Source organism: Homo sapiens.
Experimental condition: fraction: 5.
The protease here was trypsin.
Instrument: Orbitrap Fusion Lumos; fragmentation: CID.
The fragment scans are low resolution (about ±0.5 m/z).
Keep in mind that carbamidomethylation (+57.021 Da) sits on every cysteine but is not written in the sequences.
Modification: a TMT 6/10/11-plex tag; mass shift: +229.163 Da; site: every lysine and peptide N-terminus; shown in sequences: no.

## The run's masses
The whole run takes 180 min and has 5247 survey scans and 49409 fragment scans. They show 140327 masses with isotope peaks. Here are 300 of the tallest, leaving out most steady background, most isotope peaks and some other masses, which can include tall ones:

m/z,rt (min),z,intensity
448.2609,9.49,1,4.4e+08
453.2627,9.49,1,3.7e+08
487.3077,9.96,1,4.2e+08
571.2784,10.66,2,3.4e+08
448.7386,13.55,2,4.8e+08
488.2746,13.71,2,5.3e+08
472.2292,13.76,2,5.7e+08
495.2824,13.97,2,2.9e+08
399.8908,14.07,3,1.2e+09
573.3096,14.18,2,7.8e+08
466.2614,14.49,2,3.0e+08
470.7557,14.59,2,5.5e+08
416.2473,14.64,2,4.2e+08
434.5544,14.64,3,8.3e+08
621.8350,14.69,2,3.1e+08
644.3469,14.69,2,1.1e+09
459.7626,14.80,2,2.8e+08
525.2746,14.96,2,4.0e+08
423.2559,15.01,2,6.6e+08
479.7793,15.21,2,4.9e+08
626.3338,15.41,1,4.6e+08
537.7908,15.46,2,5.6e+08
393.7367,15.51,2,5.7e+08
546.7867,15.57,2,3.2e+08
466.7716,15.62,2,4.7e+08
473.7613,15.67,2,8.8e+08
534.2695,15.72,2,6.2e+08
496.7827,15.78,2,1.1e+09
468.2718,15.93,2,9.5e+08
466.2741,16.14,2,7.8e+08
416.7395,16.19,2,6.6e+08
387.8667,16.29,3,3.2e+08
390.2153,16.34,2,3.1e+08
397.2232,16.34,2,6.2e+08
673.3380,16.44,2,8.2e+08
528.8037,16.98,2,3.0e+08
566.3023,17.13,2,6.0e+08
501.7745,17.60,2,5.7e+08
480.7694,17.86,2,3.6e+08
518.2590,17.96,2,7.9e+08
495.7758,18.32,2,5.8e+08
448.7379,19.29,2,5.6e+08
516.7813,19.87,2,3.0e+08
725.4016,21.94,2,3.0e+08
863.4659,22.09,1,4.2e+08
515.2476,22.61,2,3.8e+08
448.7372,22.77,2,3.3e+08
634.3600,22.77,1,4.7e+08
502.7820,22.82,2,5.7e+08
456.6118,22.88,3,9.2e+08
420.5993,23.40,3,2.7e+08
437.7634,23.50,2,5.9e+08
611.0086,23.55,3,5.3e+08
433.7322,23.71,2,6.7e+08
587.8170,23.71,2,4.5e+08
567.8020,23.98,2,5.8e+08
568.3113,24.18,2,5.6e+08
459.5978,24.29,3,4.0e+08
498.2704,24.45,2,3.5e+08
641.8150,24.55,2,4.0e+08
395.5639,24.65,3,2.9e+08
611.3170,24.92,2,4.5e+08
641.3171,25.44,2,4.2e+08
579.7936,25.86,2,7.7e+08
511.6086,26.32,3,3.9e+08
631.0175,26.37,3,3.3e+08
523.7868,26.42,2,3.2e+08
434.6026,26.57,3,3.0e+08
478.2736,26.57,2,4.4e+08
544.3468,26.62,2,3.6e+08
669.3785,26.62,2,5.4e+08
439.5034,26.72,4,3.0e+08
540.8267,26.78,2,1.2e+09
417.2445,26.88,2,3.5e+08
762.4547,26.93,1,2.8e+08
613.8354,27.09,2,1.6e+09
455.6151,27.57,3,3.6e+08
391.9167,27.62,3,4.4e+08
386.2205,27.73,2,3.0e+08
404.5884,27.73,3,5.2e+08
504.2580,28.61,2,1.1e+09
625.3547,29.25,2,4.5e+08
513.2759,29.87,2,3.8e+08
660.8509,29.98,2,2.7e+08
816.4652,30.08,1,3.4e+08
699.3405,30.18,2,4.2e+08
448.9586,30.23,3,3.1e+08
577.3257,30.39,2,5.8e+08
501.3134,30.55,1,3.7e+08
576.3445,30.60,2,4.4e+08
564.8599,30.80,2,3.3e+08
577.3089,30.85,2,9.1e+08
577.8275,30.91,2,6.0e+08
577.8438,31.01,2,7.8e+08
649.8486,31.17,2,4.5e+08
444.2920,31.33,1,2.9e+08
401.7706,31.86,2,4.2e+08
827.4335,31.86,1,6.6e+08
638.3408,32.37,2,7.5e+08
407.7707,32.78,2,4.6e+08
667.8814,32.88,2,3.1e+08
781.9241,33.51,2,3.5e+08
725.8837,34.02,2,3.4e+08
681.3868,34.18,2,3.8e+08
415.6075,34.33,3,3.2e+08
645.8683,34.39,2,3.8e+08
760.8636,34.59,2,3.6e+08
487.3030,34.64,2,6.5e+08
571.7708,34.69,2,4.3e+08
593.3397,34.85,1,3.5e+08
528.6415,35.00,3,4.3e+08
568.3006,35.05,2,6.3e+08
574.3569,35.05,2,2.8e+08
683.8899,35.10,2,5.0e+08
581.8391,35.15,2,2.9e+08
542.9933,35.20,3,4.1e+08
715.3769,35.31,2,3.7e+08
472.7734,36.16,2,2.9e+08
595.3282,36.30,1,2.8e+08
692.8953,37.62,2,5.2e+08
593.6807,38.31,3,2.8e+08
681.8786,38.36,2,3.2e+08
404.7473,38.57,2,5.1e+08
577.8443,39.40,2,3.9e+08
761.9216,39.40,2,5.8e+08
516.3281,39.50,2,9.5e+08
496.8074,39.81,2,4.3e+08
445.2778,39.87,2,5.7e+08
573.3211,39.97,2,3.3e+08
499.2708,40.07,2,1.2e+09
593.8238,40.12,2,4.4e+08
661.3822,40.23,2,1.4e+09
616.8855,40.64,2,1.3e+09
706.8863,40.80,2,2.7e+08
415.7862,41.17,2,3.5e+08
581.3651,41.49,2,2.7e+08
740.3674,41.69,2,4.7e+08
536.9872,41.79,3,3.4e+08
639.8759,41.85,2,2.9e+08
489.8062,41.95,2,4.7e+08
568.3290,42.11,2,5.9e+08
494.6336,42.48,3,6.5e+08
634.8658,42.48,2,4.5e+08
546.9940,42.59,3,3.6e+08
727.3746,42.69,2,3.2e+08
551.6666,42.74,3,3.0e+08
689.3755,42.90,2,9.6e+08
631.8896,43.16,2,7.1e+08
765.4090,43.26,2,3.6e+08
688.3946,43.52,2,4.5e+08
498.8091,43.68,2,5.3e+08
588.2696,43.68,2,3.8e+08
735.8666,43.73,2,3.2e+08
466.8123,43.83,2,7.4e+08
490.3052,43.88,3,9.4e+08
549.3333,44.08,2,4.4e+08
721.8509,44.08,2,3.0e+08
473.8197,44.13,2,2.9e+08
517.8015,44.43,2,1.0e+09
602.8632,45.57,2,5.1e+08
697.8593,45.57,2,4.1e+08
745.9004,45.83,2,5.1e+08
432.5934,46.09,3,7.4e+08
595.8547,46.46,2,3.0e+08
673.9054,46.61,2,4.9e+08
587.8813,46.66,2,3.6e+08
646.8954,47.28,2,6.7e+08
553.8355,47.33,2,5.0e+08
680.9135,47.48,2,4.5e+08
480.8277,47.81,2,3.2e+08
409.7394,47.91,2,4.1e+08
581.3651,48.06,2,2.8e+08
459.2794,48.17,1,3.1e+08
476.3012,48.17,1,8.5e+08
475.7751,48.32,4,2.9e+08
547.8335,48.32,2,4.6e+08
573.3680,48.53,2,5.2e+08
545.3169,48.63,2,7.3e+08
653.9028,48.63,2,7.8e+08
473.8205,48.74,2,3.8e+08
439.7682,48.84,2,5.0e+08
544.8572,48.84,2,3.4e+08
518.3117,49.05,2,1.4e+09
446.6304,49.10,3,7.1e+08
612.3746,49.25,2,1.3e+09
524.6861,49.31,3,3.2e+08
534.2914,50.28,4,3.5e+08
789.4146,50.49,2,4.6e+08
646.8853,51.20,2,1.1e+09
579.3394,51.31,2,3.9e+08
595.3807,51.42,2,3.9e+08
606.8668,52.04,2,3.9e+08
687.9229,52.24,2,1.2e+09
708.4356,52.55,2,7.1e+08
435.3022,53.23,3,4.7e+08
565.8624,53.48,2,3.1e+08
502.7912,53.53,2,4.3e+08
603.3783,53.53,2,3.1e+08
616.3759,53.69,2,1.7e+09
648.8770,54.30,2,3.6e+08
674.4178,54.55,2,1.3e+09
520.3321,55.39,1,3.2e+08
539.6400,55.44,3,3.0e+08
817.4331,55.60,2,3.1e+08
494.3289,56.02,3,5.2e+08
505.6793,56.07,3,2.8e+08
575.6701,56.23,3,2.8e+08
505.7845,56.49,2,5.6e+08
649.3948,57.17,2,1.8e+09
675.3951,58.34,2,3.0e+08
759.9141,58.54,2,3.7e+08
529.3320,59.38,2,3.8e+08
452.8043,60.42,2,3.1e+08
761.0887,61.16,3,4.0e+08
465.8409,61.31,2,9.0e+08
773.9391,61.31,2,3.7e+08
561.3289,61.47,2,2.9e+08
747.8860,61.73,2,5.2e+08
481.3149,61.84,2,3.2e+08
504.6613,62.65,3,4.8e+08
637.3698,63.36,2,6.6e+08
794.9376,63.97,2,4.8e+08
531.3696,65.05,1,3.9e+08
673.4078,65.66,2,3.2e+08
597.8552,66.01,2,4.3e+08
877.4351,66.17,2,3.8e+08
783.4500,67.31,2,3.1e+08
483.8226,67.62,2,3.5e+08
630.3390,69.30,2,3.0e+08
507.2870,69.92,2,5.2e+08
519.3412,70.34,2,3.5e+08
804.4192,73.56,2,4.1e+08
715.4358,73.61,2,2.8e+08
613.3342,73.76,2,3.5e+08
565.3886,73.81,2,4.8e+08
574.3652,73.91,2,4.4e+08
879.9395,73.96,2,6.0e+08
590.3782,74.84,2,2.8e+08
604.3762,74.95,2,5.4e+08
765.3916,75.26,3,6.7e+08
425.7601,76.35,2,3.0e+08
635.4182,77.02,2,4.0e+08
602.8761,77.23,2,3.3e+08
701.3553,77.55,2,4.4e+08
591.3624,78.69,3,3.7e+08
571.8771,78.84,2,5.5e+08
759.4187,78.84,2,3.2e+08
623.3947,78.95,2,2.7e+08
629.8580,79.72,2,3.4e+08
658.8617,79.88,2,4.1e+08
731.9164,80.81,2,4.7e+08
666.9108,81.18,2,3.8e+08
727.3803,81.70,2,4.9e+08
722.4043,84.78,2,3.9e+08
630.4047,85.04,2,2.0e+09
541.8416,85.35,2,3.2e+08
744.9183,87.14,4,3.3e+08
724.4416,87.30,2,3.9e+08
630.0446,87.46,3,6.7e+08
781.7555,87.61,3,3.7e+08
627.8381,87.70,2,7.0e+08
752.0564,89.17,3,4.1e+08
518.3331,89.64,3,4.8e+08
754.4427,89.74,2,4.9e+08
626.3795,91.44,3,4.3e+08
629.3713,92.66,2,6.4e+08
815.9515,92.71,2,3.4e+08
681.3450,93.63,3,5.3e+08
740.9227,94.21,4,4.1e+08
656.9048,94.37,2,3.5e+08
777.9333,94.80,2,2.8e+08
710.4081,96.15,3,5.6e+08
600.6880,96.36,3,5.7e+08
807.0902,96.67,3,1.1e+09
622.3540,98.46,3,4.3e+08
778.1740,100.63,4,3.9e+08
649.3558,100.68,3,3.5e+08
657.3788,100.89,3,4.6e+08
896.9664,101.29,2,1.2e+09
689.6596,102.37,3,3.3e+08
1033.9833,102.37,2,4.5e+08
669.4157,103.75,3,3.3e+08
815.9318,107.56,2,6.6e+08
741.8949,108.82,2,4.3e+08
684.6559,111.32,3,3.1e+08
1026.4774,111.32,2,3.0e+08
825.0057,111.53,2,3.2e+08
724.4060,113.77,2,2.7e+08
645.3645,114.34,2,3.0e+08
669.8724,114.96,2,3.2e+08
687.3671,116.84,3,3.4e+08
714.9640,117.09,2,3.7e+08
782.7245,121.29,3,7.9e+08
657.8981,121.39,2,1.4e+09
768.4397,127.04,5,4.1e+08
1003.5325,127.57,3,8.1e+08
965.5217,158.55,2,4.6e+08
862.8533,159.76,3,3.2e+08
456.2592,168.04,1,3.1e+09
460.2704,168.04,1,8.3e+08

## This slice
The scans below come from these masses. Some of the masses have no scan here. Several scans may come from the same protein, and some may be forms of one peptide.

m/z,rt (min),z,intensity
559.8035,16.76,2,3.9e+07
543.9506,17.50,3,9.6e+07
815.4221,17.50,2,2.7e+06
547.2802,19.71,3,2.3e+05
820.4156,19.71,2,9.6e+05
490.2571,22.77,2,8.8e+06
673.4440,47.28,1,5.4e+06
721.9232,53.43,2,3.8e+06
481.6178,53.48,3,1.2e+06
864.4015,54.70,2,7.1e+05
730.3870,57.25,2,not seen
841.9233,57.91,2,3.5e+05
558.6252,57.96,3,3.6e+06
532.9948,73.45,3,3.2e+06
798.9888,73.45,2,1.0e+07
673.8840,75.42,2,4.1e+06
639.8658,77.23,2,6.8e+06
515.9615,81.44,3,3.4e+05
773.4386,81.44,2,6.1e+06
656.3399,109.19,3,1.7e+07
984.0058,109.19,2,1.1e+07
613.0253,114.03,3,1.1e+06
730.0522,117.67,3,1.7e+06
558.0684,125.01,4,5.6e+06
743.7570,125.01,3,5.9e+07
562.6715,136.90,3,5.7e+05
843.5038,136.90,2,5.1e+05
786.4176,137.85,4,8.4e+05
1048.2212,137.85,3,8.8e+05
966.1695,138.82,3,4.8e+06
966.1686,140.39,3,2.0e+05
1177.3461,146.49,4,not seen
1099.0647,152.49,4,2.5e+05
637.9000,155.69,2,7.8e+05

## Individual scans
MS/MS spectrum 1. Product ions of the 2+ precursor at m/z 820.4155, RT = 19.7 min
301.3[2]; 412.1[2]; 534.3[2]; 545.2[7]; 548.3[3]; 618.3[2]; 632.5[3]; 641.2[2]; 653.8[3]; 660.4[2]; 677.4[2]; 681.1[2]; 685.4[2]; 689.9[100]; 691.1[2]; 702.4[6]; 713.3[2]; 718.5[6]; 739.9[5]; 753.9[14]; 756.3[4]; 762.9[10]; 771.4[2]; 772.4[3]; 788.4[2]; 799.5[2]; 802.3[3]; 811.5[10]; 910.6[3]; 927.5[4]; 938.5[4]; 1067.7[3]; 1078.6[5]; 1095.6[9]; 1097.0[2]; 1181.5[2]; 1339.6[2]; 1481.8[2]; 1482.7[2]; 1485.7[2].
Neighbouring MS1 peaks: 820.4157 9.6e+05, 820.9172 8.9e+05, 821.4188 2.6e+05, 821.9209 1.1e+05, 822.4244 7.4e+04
Peak assignments:
301.3: b1
545.2: y6
632.5: b11++
685.4: b5-NH3
689.9: b12++
702.4: b5
713.3: y8
718.5: b13++
753.9: b14++
771.4: a6
799.5: b6
811.5: parent-H2O++
910.6: b7-NH3
927.5: b7
938.5: y10
1067.7: a9
1078.6: b9-NH3
1095.6: b9
1181.5: y12
1339.6: y14
Call: ASASRPQPAPADGAD [near certain]
From: Breakpoint cluster region protein (BCR, P11274)

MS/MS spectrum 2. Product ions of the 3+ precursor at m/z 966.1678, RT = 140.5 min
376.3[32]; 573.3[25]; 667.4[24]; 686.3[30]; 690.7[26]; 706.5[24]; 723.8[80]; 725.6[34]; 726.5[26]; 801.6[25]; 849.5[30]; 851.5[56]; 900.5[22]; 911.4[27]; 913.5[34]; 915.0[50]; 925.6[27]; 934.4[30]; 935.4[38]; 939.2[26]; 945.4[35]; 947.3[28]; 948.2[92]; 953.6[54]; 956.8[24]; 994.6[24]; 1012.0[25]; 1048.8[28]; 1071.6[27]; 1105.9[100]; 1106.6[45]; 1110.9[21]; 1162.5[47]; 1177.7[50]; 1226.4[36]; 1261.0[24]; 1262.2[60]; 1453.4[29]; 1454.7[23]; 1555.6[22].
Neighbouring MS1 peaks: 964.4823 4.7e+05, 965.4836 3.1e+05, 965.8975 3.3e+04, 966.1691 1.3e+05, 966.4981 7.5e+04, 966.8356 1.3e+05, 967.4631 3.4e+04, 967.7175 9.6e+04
Peak assignments:
573.3: y5
667.4: b10++
686.3: y6
725.6: y13++
849.5: y7
851.5: b14-H2O++
913.5: y16++
1048.8: y9
1071.6: b8
1105.9: b18++
1162.5: b19++
1177.7: y10
1226.4: b20++
1262.2: b21++
Call: VLSQEGEVDFLSSVEAQYIQAQAR [very likely]
From: Protein FAM83A (FAM83A, Q86UY5)

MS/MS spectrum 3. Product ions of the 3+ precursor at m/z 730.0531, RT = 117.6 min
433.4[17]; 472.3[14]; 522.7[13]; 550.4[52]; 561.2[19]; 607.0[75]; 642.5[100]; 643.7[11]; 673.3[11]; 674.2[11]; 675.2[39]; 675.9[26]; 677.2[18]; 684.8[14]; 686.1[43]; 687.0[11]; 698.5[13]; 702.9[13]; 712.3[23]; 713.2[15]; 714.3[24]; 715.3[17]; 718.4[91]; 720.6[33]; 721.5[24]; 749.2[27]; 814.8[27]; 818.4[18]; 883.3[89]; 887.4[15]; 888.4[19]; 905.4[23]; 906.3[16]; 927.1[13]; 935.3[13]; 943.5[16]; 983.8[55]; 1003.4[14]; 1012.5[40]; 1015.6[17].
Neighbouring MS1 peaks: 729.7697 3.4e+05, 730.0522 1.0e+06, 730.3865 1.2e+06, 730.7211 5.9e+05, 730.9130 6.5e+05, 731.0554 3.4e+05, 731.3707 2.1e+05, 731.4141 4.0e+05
Peak assignments:
561.2: y5
607.0: b10++
642.5: b11++
673.3: y14++
674.2: y6
686.1: b12++
720.6: b13-H2O++
814.8: b15++
818.4: y8
883.3: b16++
887.4: y9-H2O
888.4: y9-NH3
905.4: y9
906.3: y9 13C
943.5: b7
983.8: b18++
1012.5: b19++
Call: ITEGDVVVGIASSGLHSNGF [very likely]
From: Trifunctional purine biosynthetic protein adenosine-3 (GART, P22102)

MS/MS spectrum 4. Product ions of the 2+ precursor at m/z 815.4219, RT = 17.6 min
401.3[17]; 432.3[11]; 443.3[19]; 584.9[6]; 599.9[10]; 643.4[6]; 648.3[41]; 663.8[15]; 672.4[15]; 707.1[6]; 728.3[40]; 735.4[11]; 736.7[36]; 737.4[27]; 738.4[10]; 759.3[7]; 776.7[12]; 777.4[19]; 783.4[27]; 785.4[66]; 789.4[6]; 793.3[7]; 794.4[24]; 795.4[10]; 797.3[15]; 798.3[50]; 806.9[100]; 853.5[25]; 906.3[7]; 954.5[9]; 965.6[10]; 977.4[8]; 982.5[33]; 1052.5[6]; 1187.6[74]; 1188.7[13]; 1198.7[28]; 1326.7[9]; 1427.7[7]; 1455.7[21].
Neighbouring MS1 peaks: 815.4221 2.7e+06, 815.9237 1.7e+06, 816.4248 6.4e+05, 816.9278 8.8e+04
Peak assignments:
432.3: y3
443.3: b2
599.9: b9++
648.3: y5
672.4: y11++
728.3: b11++
759.3: y6-H2O
777.4: y6
806.9: parent-H2O++
853.5: b6
906.3: y7
965.6: b7-NH3
977.4: y8
982.5: b7
1052.5: b8-NH3
1187.6: y10
1188.7: y10 13C
1198.7: b9
1326.7: b10
1427.7: a11
1455.7: b11
Call: GRPLAEESEQER [near certain]
From: Solute carrier family 35 member F6 (SLC35F6, Q8N357)

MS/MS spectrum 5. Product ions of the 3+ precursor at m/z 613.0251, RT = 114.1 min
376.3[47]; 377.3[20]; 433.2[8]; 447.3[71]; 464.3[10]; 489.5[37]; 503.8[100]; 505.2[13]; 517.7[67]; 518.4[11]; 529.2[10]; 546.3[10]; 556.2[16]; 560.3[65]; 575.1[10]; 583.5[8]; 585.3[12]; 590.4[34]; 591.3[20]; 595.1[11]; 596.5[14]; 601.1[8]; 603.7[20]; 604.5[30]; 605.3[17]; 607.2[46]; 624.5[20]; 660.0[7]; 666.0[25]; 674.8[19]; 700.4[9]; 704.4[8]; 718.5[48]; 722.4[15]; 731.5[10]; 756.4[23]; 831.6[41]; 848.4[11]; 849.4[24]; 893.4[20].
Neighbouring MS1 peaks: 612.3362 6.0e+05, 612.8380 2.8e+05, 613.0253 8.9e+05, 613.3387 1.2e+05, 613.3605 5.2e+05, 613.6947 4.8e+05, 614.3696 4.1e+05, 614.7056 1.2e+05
Peak assignments:
376.3: y1
447.3: b5++
489.5: y2
503.8: b6++
560.3: b7++
590.4: y3
607.2: parent-H2O+++
624.5: b8++
666.0: b9-H2O++
700.4: y4-H2O
718.5: y4
722.4: b10-H2O++
731.5: b10++
756.4: b4
831.6: y5
893.4: b5
Call: DTYFHLLQTLK [near certain]
From: Fanconi anemia group G protein (FANCG, O15287)

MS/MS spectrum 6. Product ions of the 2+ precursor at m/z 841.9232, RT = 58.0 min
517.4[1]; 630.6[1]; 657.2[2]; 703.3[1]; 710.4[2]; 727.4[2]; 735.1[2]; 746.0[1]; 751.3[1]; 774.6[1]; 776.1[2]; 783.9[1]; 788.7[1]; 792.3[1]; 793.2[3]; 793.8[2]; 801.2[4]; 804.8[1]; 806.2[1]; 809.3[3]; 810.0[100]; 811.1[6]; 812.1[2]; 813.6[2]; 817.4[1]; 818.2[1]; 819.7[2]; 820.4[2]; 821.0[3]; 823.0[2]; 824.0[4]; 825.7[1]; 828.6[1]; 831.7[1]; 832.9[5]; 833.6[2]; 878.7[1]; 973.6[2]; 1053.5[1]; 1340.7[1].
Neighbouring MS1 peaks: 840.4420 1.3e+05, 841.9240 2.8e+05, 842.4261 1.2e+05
Peak assignments:
832.9: parent-H2O++
Call: ISSLGSQAM[+15.9949]QMER [toss-up]; alternatively ISSLGSQAMQM[+15.9949]ER [toss-up]
The peaks do not settle the modification site.
From: Breakpoint cluster region protein (BCR, P11274)

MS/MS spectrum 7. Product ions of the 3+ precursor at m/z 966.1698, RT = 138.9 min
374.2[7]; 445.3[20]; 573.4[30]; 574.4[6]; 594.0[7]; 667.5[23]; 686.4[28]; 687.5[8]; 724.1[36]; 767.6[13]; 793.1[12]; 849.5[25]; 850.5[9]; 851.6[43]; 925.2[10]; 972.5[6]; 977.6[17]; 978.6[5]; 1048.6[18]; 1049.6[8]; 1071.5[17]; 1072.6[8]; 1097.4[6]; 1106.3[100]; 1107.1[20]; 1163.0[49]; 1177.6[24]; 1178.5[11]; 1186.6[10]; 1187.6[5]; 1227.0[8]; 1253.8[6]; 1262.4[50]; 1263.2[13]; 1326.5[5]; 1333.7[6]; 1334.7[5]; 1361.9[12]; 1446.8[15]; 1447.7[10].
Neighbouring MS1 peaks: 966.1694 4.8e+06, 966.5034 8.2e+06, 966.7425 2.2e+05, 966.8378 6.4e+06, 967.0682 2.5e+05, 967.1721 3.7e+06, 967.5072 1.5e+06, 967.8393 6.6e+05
Same precursor as scan 2, but 2 min earlier. The peaks in common include that scan's b18++, b19++, b21++, y5, y6, y7, y9 and y10.
Peak assignments:
374.2: y3
445.3: y4
573.4: y5
574.4: y5 13C
594.0: b9++
667.5: b10++
686.4: y6
687.5: y6 13C
724.1: b11++
767.6: b12++
849.5: y7
850.5: y7 13C
851.6: b14-H2O++
925.2: b15++
972.5: b7
977.6: y8
978.6: y8 13C
1048.6: y9
1049.6: y9 13C
1071.5: b8
1072.6: b8 13C
1106.3: b18++
1163.0: b19++
1177.6: y10
1178.5: y10 13C
1186.6: b9
1187.6: b9 13C
1227.0: b20++
1262.4: b21++
1326.5: b22++
1333.7: b10
1334.7: b10 13C
1361.9: b23++
1446.8: b11
1447.7: b11 13C
Call: VLSQEGEVDFLSSVEAQYIQAQAR [near certain]
From: Protein FAM83A (FAM83A, Q86UY5)

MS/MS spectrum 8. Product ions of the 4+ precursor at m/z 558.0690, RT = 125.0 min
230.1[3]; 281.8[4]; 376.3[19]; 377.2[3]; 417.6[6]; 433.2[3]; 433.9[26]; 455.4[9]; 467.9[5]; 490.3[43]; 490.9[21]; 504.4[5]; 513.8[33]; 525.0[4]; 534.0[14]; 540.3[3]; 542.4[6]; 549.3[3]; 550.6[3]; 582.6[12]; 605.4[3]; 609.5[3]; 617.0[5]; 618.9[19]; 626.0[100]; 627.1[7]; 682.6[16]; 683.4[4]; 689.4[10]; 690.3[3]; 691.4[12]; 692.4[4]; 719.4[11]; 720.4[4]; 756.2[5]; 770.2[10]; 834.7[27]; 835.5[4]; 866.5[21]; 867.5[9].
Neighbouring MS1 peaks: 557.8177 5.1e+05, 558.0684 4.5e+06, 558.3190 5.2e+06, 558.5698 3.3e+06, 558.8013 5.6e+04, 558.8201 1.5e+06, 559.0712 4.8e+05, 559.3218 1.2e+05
Peak assignments:
281.8: y2++
376.3: y1
377.2: y1 13C
433.9: b5++
455.4: y7+++
490.3: b6++
534.0: b7++
582.6: y5++ or b8-H2O++
605.4: b3
626.0: y6++
682.6: y7++
691.4: y3
692.4: y3 13C
719.4: b4
720.4: b4 13C
756.2: y8++
770.2: b9++
834.7: b10++
866.5: b5
867.5: b5 13C
Call: DFINFISDKEWK [near certain]
From: Thioredoxin-related transmembrane protein 1 (TMX1, Q9H3N1)

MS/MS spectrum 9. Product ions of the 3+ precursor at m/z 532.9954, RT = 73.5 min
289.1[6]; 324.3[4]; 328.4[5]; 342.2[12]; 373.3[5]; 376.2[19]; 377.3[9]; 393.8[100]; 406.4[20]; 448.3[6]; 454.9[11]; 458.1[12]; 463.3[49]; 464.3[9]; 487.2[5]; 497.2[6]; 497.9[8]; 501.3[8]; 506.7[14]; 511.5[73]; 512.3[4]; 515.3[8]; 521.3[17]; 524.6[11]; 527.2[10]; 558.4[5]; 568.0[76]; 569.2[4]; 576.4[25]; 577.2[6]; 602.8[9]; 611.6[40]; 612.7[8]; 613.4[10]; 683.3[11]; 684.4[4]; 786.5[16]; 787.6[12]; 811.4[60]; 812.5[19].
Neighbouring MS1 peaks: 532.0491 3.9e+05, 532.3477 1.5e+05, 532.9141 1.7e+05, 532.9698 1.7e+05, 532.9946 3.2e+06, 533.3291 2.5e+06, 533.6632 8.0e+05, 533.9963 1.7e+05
Peak assignments:
376.2: y1
393.8: y5++
406.4: b5++
454.9: b6++
458.1: y6++
463.3: y2
464.3: y2 13C
487.2: b2
511.5: b7++
527.2: parent-H2O+++
558.4: y3-H2O
568.0: b8++
576.4: y3
577.2: y3 13C
611.6: b9++
683.3: b4
684.4: b4 13C
786.5: y5
811.4: b5
812.5: b5 13C
Call: QEPVQPLLSK [near certain]
From: Protein FAM110A (FAM110A, Q9BQ89)

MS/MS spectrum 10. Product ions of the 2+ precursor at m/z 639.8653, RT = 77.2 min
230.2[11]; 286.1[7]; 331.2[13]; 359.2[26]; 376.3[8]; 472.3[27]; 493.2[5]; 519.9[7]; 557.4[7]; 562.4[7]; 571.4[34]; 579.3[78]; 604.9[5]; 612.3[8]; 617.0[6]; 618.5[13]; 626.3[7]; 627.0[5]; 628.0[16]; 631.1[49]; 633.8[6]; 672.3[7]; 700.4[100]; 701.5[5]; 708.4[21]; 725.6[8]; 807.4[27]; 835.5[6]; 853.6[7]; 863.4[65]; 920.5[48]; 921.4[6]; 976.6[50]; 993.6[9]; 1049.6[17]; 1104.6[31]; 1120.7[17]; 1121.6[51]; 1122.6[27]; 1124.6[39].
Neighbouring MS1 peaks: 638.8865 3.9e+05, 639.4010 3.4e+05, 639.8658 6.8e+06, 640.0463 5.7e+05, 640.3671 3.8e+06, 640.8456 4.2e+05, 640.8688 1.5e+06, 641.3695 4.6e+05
Peak assignments:
286.1: y2-NH3
331.2: a1
359.2: b1
472.3: b2
562.4: y4-NH3
571.4: b3
579.3: y4
631.1: parent-H2O++
700.4: b4
701.5: b4 13C
708.4: y5
807.4: y6
835.5: a5
863.4: b5
920.5: y7
921.4: y7 13C
976.6: b6
1104.6: b7
Call: ELVEYLQR [near certain]
From: FAST kinase domain-containing protein 3, mitochondrial (FASTKD3, Q14CZ7)

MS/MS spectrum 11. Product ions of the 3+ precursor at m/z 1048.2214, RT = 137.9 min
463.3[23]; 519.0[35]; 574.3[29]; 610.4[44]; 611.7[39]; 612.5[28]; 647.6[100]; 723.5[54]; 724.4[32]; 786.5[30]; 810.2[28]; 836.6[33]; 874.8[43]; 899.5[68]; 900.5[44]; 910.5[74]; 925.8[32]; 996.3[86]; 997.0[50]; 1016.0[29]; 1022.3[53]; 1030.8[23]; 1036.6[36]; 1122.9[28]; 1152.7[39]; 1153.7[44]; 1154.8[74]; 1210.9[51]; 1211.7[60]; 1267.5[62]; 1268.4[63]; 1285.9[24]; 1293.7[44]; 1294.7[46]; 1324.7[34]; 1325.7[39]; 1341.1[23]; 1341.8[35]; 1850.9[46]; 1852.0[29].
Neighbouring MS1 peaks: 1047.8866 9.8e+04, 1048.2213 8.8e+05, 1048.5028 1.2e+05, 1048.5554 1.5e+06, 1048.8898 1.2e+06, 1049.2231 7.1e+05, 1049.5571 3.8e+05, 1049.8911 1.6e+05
Peak assignments:
463.3: y2
519.0: b7++
574.3: b3
610.4: y3
647.6: b9++
723.5: y4
724.4: y4 13C
786.5: b5
810.2: b12++
836.6: y5
874.8: b13++
899.5: b6
900.5: b6 13C
910.5: b14++
925.8: y15++
996.3: b16++
1030.8: b17-H2O++ or b17-NH3++
1036.6: b7
1122.9: y18++
1152.7: y8
1210.9: b20++
1267.5: b21++ or y9
1293.7: b9
1324.7: y10
1341.1: b22++
Call: DNDVLLHWAPVEEAGDSTQILFSK [near certain]
From: TBC1 domain family member 17 (TBC1D17, Q9HA65)

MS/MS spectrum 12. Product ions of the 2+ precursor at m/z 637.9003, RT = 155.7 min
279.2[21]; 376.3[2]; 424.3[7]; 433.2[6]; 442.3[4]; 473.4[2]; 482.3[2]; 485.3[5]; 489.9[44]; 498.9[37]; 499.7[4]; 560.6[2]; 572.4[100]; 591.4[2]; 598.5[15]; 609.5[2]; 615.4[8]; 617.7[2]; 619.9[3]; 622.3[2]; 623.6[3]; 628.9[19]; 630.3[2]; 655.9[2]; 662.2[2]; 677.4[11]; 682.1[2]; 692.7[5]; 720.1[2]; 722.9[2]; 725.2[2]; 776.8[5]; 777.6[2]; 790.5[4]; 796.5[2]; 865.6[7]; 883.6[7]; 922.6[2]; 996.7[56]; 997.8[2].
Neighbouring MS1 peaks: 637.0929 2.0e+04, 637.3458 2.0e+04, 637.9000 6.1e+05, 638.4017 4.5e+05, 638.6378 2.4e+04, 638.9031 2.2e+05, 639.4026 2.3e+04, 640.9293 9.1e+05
Peak assignments:
279.2: y2
485.3: b3
598.5: b4
628.9: parent-H2O++
677.4: y6
790.5: y7
796.5: b6
865.6: b7-H2O
883.6: b7
996.7: b8
997.8: b8 13C
Call: AAILPTSIFL [near certain]
From: Protein arginine N-methyltransferase 5 (PRMT5, O14744)

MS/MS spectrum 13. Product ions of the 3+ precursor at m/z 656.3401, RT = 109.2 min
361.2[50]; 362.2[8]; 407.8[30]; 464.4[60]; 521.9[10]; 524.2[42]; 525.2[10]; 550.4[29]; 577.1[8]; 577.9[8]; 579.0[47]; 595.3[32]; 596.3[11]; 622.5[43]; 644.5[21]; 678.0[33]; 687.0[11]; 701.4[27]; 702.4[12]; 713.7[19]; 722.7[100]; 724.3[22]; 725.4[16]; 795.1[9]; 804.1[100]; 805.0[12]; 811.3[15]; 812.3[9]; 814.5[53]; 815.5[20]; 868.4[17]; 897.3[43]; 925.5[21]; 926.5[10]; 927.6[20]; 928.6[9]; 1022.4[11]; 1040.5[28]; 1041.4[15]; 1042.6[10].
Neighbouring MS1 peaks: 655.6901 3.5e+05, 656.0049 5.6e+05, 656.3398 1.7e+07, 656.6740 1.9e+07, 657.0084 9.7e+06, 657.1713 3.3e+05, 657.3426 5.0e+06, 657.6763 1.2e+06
Peak assignments:
361.2: y2
362.2: y2 13C
464.4: b7++
521.9: b8++
524.2: y3
525.2: y3 13C
550.4: b9++
577.1: y10++
579.0: b10++
595.3: y4
596.3: y4 13C
622.5: b11++
678.0: b12-H2O++
687.0: b12++
701.4: b5
702.4: b5 13C
722.7: b13++
724.3: y5
795.1: b14-H2O++
804.1: b14++
811.3: y6
812.3: y6 13C
814.5: b6
815.5: b6 13C
868.4: y7
897.3: b15++
925.5: y8
926.5: y8 13C
927.6: b7
928.6: b7 13C
1022.4: y9-H2O
1040.5: y9
1041.4: y9 13C
Call: LATDALLDGGSEAYWR [near certain]
From: Protein FAM83A (FAM83A, Q86UY5)

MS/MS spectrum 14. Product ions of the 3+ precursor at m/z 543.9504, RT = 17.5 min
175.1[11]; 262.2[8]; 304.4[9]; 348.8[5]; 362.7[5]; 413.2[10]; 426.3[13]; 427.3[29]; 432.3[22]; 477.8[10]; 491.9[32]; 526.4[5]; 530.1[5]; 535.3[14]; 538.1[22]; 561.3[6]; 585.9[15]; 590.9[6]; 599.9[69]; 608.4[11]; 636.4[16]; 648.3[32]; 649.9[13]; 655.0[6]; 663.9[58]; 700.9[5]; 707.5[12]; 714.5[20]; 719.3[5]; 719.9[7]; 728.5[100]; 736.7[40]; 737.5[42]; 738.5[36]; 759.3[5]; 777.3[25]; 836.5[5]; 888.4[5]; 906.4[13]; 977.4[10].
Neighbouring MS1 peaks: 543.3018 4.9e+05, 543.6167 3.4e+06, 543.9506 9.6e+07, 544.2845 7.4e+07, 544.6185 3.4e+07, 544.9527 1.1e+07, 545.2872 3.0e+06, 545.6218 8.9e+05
The same neutral mass as scan 4, at another charge and at about the same time. Shared peaks include scan 4's b9++, b11++, y3, y5, y6, y7 and y8.
Peak assignments:
175.1: y1
362.7: b5++
426.3: b2-NH3
427.3: b6++
432.3: y3
491.9: b7++
526.4: b8-H2O++
535.3: b8++
538.1: parent-H2O+++
561.3: y4
590.9: b9-H2O++
599.9: b9++
636.4: b4-NH3
648.3: y5
655.0: b10-H2O++
663.9: b10++
707.5: b5-NH3
728.5: b11++
759.3: y6-H2O
777.3: y6
836.5: b6-NH3
888.4: y7-H2O
906.4: y7
977.4: y8
Call: GRPLAEESEQER [near certain]
From: Solute carrier family 35 member F6 (SLC35F6, Q8N357)

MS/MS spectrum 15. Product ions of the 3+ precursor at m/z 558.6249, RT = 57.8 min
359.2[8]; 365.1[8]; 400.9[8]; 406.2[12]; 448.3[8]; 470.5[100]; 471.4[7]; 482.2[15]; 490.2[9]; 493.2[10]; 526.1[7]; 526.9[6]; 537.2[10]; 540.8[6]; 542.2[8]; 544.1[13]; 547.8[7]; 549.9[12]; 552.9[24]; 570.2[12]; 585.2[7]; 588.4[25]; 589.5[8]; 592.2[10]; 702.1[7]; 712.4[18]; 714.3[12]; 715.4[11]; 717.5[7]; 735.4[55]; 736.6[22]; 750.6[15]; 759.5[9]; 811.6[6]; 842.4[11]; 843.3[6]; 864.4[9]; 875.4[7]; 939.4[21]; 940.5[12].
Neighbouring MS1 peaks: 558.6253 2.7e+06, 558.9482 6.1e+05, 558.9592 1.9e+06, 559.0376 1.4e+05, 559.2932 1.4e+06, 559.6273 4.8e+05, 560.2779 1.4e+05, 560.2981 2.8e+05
Peak assignments:
448.3: y3
470.5: y8++
544.1: y9++
552.9: parent-H2O+++
588.4: b4
589.5: b4 13C
714.3: y5
717.5: b5-H2O
735.4: b5
736.6: b5 13C
750.6: b12++
842.4: y7
843.3: y7 13C
939.4: y8
940.5: y8 13C
Call: GLSTFPGAEHCLR [very likely]
From: 28S rRNA (cytosine-C(5))-methyltransferase (NSUN5, Q96P11) (or a close relative)

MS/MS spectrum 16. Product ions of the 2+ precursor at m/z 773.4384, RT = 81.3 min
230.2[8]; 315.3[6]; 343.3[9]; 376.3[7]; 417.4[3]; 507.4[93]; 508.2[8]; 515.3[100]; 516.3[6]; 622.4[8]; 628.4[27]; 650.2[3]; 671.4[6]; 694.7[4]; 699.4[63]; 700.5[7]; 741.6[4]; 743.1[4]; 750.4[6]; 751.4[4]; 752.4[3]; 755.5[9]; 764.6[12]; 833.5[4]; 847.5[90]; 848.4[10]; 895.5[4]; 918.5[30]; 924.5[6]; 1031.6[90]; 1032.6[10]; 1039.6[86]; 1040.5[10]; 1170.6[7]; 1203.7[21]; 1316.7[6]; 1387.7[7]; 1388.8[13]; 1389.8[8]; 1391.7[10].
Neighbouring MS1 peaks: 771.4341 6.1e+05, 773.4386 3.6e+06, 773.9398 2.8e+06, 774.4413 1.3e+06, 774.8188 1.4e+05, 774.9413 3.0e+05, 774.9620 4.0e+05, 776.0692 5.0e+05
Peak assignments:
315.3: a1
343.3: b1
376.3: y1
507.4: y2
508.2: y2 13C
515.3: b3
622.4: y3
628.4: b4
671.4: a5
699.4: b5
700.5: b5 13C
750.4: y4
764.6: parent-H2O++
847.5: y5
848.4: y5 13C
918.5: y6
924.5: b7
1031.6: y7
1032.6: y7 13C
1039.6: b8
1040.5: b8 13C
1170.6: b9
1203.7: y9
Call: IGDLAPQDMK [near certain]
From: Rho GTPase-activating protein 18 (ARHGAP18, Q8N392)

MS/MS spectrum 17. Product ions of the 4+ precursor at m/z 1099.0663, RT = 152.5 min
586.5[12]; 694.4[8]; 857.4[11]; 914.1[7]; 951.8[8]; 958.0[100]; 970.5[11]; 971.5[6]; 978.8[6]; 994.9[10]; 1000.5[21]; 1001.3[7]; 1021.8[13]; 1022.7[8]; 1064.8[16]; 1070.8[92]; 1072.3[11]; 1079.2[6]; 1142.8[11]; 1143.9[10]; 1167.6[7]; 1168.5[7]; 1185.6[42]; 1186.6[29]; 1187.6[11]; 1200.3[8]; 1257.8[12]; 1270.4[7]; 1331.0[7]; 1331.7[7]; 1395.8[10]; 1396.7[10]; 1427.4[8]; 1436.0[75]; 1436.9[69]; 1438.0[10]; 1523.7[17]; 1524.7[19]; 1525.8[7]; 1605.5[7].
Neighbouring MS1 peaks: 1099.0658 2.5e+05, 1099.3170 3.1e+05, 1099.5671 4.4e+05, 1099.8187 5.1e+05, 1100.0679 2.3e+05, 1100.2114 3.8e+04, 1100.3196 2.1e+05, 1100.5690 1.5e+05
Peak assignments:
586.5: y3
694.4: b4
857.4: b5
914.1: y11++
958.0: y20+++
970.5: b6
971.5: b6 13C
1000.5: y21+++
1021.8: y13++
1142.8: y15++
1168.5: b8-NH3
1185.6: b8
1186.6: b8 13C
1331.0: y18++
1395.8: b10
1396.7: b10 13C
1436.0: y20++
1523.7: b11
1524.7: b11 13C
Call: GYEDYLQSPLQPLM[+15.9949]DNLESQTYEVFEKDPIK [very likely]
From: Protein arginine N-methyltransferase 5 (PRMT5, O14744)

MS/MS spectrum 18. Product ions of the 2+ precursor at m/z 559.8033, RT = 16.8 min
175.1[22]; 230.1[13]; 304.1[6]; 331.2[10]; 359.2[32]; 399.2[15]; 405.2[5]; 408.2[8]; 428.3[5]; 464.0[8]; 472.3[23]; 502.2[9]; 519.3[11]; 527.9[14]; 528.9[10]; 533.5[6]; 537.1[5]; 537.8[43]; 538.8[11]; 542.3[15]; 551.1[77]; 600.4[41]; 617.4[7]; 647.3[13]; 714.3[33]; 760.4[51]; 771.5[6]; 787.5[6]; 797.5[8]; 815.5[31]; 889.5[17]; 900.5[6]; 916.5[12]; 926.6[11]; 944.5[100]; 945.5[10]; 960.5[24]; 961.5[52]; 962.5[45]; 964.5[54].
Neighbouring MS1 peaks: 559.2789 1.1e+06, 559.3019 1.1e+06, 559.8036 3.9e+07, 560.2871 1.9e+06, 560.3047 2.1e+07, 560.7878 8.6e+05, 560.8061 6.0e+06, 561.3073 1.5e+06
Peak assignments:
175.1: y1
304.1: y2
331.2: a1
359.2: b1
405.2: y3
472.3: b2
502.2: y4-NH3
519.3: y4
551.1: parent-H2O++
600.4: b3
647.3: y5
714.3: b4
760.4: y6
787.5: a5
797.5: b5-H2O
815.5: b5
916.5: a6
926.6: b6-H2O
944.5: b6
945.5: b6 13C
Call: ELQNTER [near certain]
From: Regulator of nonsense transcripts 2 (UPF2, Q9HAU5)

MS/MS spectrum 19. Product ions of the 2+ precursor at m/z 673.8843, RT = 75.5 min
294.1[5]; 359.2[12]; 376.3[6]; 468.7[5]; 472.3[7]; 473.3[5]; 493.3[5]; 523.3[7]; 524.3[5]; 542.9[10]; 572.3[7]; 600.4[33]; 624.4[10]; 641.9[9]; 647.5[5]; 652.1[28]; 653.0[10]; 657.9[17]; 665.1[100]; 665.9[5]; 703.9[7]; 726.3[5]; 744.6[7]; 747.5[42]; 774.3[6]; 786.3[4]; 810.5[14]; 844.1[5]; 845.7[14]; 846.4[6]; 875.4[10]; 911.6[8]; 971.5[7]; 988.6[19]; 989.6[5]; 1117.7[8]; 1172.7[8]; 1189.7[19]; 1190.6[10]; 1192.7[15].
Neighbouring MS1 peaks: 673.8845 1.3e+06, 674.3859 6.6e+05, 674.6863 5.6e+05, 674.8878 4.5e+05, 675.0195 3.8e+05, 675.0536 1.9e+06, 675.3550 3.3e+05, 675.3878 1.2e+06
Peak assignments:
359.2: b1
472.3: b2
572.3: a3
600.4: b3
665.1: parent-H2O++
747.5: y6
810.5: b5
875.4: y7
911.6: b6
971.5: y8-NH3
988.6: y8
989.6: y8 13C
1172.7: b8
Call: ELQPLTFNR [near certain]
From: RecQ-mediated genome instability protein 1 (RMI1, Q9H9A7)

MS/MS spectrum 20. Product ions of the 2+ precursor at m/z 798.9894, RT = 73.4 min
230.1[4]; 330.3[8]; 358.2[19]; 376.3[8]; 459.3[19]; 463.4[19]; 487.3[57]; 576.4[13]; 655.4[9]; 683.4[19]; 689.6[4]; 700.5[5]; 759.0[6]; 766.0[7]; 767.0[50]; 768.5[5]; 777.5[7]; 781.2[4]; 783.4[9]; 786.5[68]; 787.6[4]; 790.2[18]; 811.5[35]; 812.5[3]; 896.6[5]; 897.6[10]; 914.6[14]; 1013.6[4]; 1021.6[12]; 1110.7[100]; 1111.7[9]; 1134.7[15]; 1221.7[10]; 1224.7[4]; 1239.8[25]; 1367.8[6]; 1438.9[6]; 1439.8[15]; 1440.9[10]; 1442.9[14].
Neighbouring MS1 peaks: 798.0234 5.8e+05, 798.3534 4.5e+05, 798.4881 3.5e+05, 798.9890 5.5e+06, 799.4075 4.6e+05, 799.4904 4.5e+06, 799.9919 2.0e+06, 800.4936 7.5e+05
The same neutral mass as scan 9, at another charge and at about the same time. Recurring here: scan 9's b2, b4, b5, y1, y2, y3 and y5.
Peak assignments:
330.3: a1
358.2: b1
376.3: y1
459.3: a2
463.4: y2
487.3: b2
576.4: y3
655.4: a4
683.4: b4
689.6: y4
768.5: y5-H2O
783.4: a5
786.5: y5
787.6: y5 13C
790.2: parent-H2O++
811.5: b5
812.5: b5 13C
896.6: y6-H2O
897.6: y6-NH3
914.6: y6
1013.6: y7
1021.6: b7
1110.7: y8
1111.7: y8 13C
1134.7: b8
1221.7: b9
1239.8: y9
Call: QEPVQPLLSK [near certain]
From: Protein FAM110A (FAM110A, Q9BQ89)

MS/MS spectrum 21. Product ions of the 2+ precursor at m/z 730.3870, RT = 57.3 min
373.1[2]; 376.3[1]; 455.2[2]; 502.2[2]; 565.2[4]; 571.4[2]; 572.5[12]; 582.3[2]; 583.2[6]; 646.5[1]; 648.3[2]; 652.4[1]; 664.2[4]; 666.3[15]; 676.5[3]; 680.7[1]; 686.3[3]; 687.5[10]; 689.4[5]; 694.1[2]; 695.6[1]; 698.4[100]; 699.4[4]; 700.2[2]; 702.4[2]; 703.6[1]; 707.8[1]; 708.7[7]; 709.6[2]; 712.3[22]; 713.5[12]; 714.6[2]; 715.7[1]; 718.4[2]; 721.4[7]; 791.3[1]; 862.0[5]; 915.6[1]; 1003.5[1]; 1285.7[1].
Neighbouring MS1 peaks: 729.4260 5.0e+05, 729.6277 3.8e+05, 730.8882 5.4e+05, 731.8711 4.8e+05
Peak assignments: no assignments
Call: no confident match

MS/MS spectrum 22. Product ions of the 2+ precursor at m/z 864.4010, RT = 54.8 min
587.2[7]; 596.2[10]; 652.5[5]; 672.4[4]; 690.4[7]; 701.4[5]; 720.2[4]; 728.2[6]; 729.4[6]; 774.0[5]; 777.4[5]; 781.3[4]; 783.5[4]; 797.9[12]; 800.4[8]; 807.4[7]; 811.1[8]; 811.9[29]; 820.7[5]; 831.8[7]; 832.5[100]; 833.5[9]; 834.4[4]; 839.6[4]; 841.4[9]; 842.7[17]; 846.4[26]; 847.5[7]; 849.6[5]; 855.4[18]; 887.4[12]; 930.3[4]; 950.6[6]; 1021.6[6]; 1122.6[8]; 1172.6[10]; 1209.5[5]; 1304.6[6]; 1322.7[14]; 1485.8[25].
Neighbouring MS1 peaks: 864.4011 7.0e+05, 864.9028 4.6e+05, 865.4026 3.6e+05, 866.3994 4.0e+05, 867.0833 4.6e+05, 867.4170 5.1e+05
Peak assignments:
672.4: b4-H2O
690.4: b4
811.9: b12++
855.4: parent-H2O++
950.6: b6
1021.6: b7
1122.6: b8
1209.5: b9
1304.6: b10-H2O
1322.7: b10
1485.8: b11
Call: DEESPYATSLYHS [near certain]
From: LysM and putative peptidoglycan-binding domain-containing protein 2 (LYSMD2, Q8IV50)

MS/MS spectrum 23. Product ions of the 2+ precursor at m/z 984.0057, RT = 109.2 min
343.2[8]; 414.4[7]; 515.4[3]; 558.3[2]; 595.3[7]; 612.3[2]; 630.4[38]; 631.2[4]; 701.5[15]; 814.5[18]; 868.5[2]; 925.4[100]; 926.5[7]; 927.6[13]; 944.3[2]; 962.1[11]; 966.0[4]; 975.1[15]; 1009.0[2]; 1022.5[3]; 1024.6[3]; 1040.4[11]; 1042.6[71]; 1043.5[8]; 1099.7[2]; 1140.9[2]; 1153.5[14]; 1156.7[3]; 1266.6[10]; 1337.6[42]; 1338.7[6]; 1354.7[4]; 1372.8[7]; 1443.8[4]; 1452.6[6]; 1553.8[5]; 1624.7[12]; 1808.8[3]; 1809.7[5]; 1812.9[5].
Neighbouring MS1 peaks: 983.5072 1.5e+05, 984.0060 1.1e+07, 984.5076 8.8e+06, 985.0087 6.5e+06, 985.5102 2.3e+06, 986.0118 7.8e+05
The same neutral mass as scan 13, in a different charge state and at about the same time. Shared peaks include that scan's b5, b6, b7, y4, y7, y8 and y9.
Peak assignments:
414.4: b2
515.4: b3
595.3: y4
612.3: b4-H2O
630.4: b4
631.2: b4 13C
701.5: b5
814.5: b6
868.5: y7
925.4: y8
926.5: y8 13C
927.6: b7
975.1: parent-H2O++
1022.5: y9-H2O
1024.6: b8-H2O
1040.4: y9
1042.6: b8
1043.5: b8 13C
1099.7: b9
1153.5: y10
1156.7: b10
1266.6: y11
1337.6: y12
1338.7: y12 13C
1354.7: b12-H2O
1372.8: b12
1443.8: b13
1452.6: y13
1553.8: y14
1624.7: y15
Call: LATDALLDGGSEAYWR [near certain]
From: Protein FAM83A (FAM83A, Q86UY5)

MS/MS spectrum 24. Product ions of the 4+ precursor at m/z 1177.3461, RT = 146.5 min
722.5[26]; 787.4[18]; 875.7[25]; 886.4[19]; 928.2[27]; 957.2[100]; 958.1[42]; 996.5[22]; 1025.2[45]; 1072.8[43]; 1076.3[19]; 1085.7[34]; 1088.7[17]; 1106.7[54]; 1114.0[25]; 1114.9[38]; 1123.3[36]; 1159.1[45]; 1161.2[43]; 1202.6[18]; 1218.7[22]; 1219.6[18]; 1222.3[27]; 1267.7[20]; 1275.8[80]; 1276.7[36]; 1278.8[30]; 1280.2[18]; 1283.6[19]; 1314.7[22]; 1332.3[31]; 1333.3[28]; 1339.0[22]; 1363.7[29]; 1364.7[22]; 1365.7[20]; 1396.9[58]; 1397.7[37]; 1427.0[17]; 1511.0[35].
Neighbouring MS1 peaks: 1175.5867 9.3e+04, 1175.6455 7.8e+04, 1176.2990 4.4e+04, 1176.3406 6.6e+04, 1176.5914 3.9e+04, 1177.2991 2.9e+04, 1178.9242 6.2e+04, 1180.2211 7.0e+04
Peak assignments:
722.5: b11++
875.7: y12++
996.5: y14++
1161.2: y17++
1218.7: y18++
1275.8: y19++
1314.7: b10
1332.3: y20++
1396.9: y21++
Call: EVSSPDDLELELENLEINDDTLELEGGDEAEDLTKK with an M+2 precursor [very likely]
From: Regulator of nonsense transcripts 2 (UPF2, Q9HAU5)

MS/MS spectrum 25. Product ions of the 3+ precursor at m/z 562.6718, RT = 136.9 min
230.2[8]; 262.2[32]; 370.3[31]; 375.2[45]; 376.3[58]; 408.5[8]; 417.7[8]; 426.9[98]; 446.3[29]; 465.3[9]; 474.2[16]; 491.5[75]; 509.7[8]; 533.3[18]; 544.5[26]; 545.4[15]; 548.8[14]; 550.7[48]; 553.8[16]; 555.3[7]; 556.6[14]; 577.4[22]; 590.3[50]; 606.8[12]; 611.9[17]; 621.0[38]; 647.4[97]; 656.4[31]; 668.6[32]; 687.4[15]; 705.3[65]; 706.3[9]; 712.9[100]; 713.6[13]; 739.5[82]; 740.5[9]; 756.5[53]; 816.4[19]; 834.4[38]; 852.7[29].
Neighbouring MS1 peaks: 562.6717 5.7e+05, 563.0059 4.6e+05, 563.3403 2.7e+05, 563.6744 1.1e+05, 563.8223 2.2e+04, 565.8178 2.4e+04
Peak assignments:
262.2: y2
375.2: y3
417.7: y8++
446.3: y4
465.3: y9-H2O++
474.2: y9++
491.5: b7++
509.7: y10++
533.3: y5
548.8: b8++
555.3: b3
577.4: b9++
590.3: y6
611.9: b10-H2O++
621.0: b10++
647.4: b11-H2O++
656.4: b11++
668.6: b4
687.4: y7-H2O
705.3: y7
706.3: y7 13C
712.9: b12++
739.5: b5
740.5: b5 13C
756.5: b13++
816.4: y8-H2O
834.4: y8
852.7: b6
Call: LVLLALEDGSALSR [near certain]
From: Roquin-1 (RC3H1, Q5TC82) (or a close relative)

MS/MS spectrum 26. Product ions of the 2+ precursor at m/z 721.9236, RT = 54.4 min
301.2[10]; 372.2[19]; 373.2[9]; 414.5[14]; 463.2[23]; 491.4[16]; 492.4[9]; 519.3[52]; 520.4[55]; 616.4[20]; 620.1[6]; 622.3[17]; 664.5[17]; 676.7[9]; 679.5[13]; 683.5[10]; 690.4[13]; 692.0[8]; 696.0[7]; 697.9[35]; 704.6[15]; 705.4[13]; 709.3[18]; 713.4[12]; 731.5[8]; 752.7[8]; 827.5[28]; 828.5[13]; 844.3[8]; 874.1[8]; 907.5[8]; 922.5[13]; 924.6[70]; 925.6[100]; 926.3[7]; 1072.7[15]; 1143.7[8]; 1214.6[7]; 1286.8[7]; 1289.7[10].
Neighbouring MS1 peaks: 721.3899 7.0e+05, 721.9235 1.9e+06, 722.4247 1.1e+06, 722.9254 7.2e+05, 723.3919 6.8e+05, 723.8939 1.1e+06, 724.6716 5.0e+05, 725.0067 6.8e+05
Peak assignments:
301.2: b1
372.2: b2
414.5: y5++
491.4: a3
519.3: b3
616.4: b4
827.5: y5
828.5: y5 13C
907.5: y6-NH3
924.6: y6
Call: AAFPPPEQK [near certain]
From: SR-related and CTD-associated factor 4 (SCAF4, O95104)

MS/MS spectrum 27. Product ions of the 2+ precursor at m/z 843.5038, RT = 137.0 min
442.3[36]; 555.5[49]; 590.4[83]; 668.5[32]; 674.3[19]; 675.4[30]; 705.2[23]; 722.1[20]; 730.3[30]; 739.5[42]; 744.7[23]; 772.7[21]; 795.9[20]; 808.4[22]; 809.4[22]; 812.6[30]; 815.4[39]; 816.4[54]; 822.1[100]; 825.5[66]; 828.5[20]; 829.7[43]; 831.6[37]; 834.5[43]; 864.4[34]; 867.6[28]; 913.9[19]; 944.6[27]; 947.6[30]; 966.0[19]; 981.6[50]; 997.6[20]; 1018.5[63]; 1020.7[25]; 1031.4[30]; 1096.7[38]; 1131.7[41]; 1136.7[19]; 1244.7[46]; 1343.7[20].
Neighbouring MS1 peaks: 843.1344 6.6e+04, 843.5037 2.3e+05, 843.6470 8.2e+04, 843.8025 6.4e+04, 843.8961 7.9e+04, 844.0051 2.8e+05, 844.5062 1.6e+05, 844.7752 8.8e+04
Same neutral mass as scan 25, in a different charge state and at about the same time. Recurring here: that scan's b3, b4, b5, y6, y7 and y8.
Peak assignments:
442.3: b2
555.5: b3
590.4: y6
668.5: b4
705.2: y7
739.5: b5
834.5: y8
947.6: y9
981.6: b7
1018.5: y10
1096.7: b8
1131.7: y11
1244.7: y12
1343.7: y13
Call: LVLLALEDGSALSR [near certain]
From: Roquin-1 (RC3H1, Q5TC82) (or a close relative)

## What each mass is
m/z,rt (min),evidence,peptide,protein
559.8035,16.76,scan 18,ELQNTER,UPF2
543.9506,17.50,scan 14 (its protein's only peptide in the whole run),GRPLAEESEQER,SLC35F6 (rests on one peptide)
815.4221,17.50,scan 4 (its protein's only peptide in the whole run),GRPLAEESEQER,SLC35F6 (rests on one peptide)
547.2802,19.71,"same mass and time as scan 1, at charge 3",ASASRPQPAPADGAD,BCR
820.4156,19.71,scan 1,ASASRPQPAPADGAD,BCR
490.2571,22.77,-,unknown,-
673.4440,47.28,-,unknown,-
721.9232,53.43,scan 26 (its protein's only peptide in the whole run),AAFPPPEQK,SCAF4 (rests on one peptide)
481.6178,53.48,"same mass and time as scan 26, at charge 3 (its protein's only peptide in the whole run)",AAFPPPEQK,SCAF4 (rests on one peptide)
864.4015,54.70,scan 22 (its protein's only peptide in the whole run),DEESPYATSLYHS,LYSMD2 (rests on one peptide)
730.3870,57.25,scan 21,unknown,-
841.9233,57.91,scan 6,ISSLGSQAM[+15.9949]QMER (site uncertain),BCR
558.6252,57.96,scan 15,GLSTFPGAEHCLR,NSUN5 (or a close relative)
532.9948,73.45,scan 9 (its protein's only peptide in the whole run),QEPVQPLLSK,FAM110A (rests on one peptide)
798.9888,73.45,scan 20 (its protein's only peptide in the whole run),QEPVQPLLSK,FAM110A (rests on one peptide)
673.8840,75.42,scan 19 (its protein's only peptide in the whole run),ELQPLTFNR,RMI1 (rests on one peptide)
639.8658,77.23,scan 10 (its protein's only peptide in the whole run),ELVEYLQR,FASTKD3 (rests on one peptide)
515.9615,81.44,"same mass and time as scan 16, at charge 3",IGDLAPQDMK,ARHGAP18
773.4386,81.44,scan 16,IGDLAPQDMK,ARHGAP18
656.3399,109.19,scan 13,LATDALLDGGSEAYWR,FAM83A
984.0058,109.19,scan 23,LATDALLDGGSEAYWR,FAM83A
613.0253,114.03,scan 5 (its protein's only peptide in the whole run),DTYFHLLQTLK,FANCG (rests on one peptide)
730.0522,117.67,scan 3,ITEGDVVVGIASSGLHSNGF,GART
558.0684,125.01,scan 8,DFINFISDKEWK,TMX1
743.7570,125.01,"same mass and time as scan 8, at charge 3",DFINFISDKEWK,TMX1
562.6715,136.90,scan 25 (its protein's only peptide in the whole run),LVLLALEDGSALSR,RC3H1 (or a close relative) (rests on one peptide)
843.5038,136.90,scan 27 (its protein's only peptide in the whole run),LVLLALEDGSALSR,RC3H1 (or a close relative) (rests on one peptide)
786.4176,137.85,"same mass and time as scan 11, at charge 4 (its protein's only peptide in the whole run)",DNDVLLHWAPVEEAGDSTQILFSK,TBC1D17 (rests on one peptide)
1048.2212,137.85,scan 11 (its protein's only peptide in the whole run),DNDVLLHWAPVEEAGDSTQILFSK,TBC1D17 (rests on one peptide)
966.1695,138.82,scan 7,VLSQEGEVDFLSSVEAQYIQAQAR,FAM83A
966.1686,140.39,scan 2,VLSQEGEVDFLSSVEAQYIQAQAR,FAM83A
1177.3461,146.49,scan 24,EVSSPDDLELELENLEINDDTLELEGGDEAEDLTKK with an M+2 precursor,UPF2
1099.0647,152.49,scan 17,GYEDYLQSPLQPLM[+15.9949]DNLESQTYEVFEKDPIK,PRMT5
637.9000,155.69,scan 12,AAILPTSIFL,PRMT5

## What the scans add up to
- Scans 1 and 6: 2 peptides of Breakpoint cluster region protein (BCR, P11274). These scans cover residues 92-106 and 200-212 of its 1271 residues.
- Scans 2, 7, 13 and 23: 2 peptides of Protein FAM83A (FAM83A, Q86UY5). These scans cover residues 37-76 of its 434 residues.
- Scans 12 and 17: 2 peptides of Protein arginine N-methyltransferase 5 (PRMT5, O14744). These scans cover residues 228-237 and 303-333 of its 637 residues.
- Scans 18 and 24: 2 peptides of Regulator of nonsense transcripts 2 (UPF2, Q9HAU5). These scans cover residues 373-379 and 511-546 of its 1272 residues.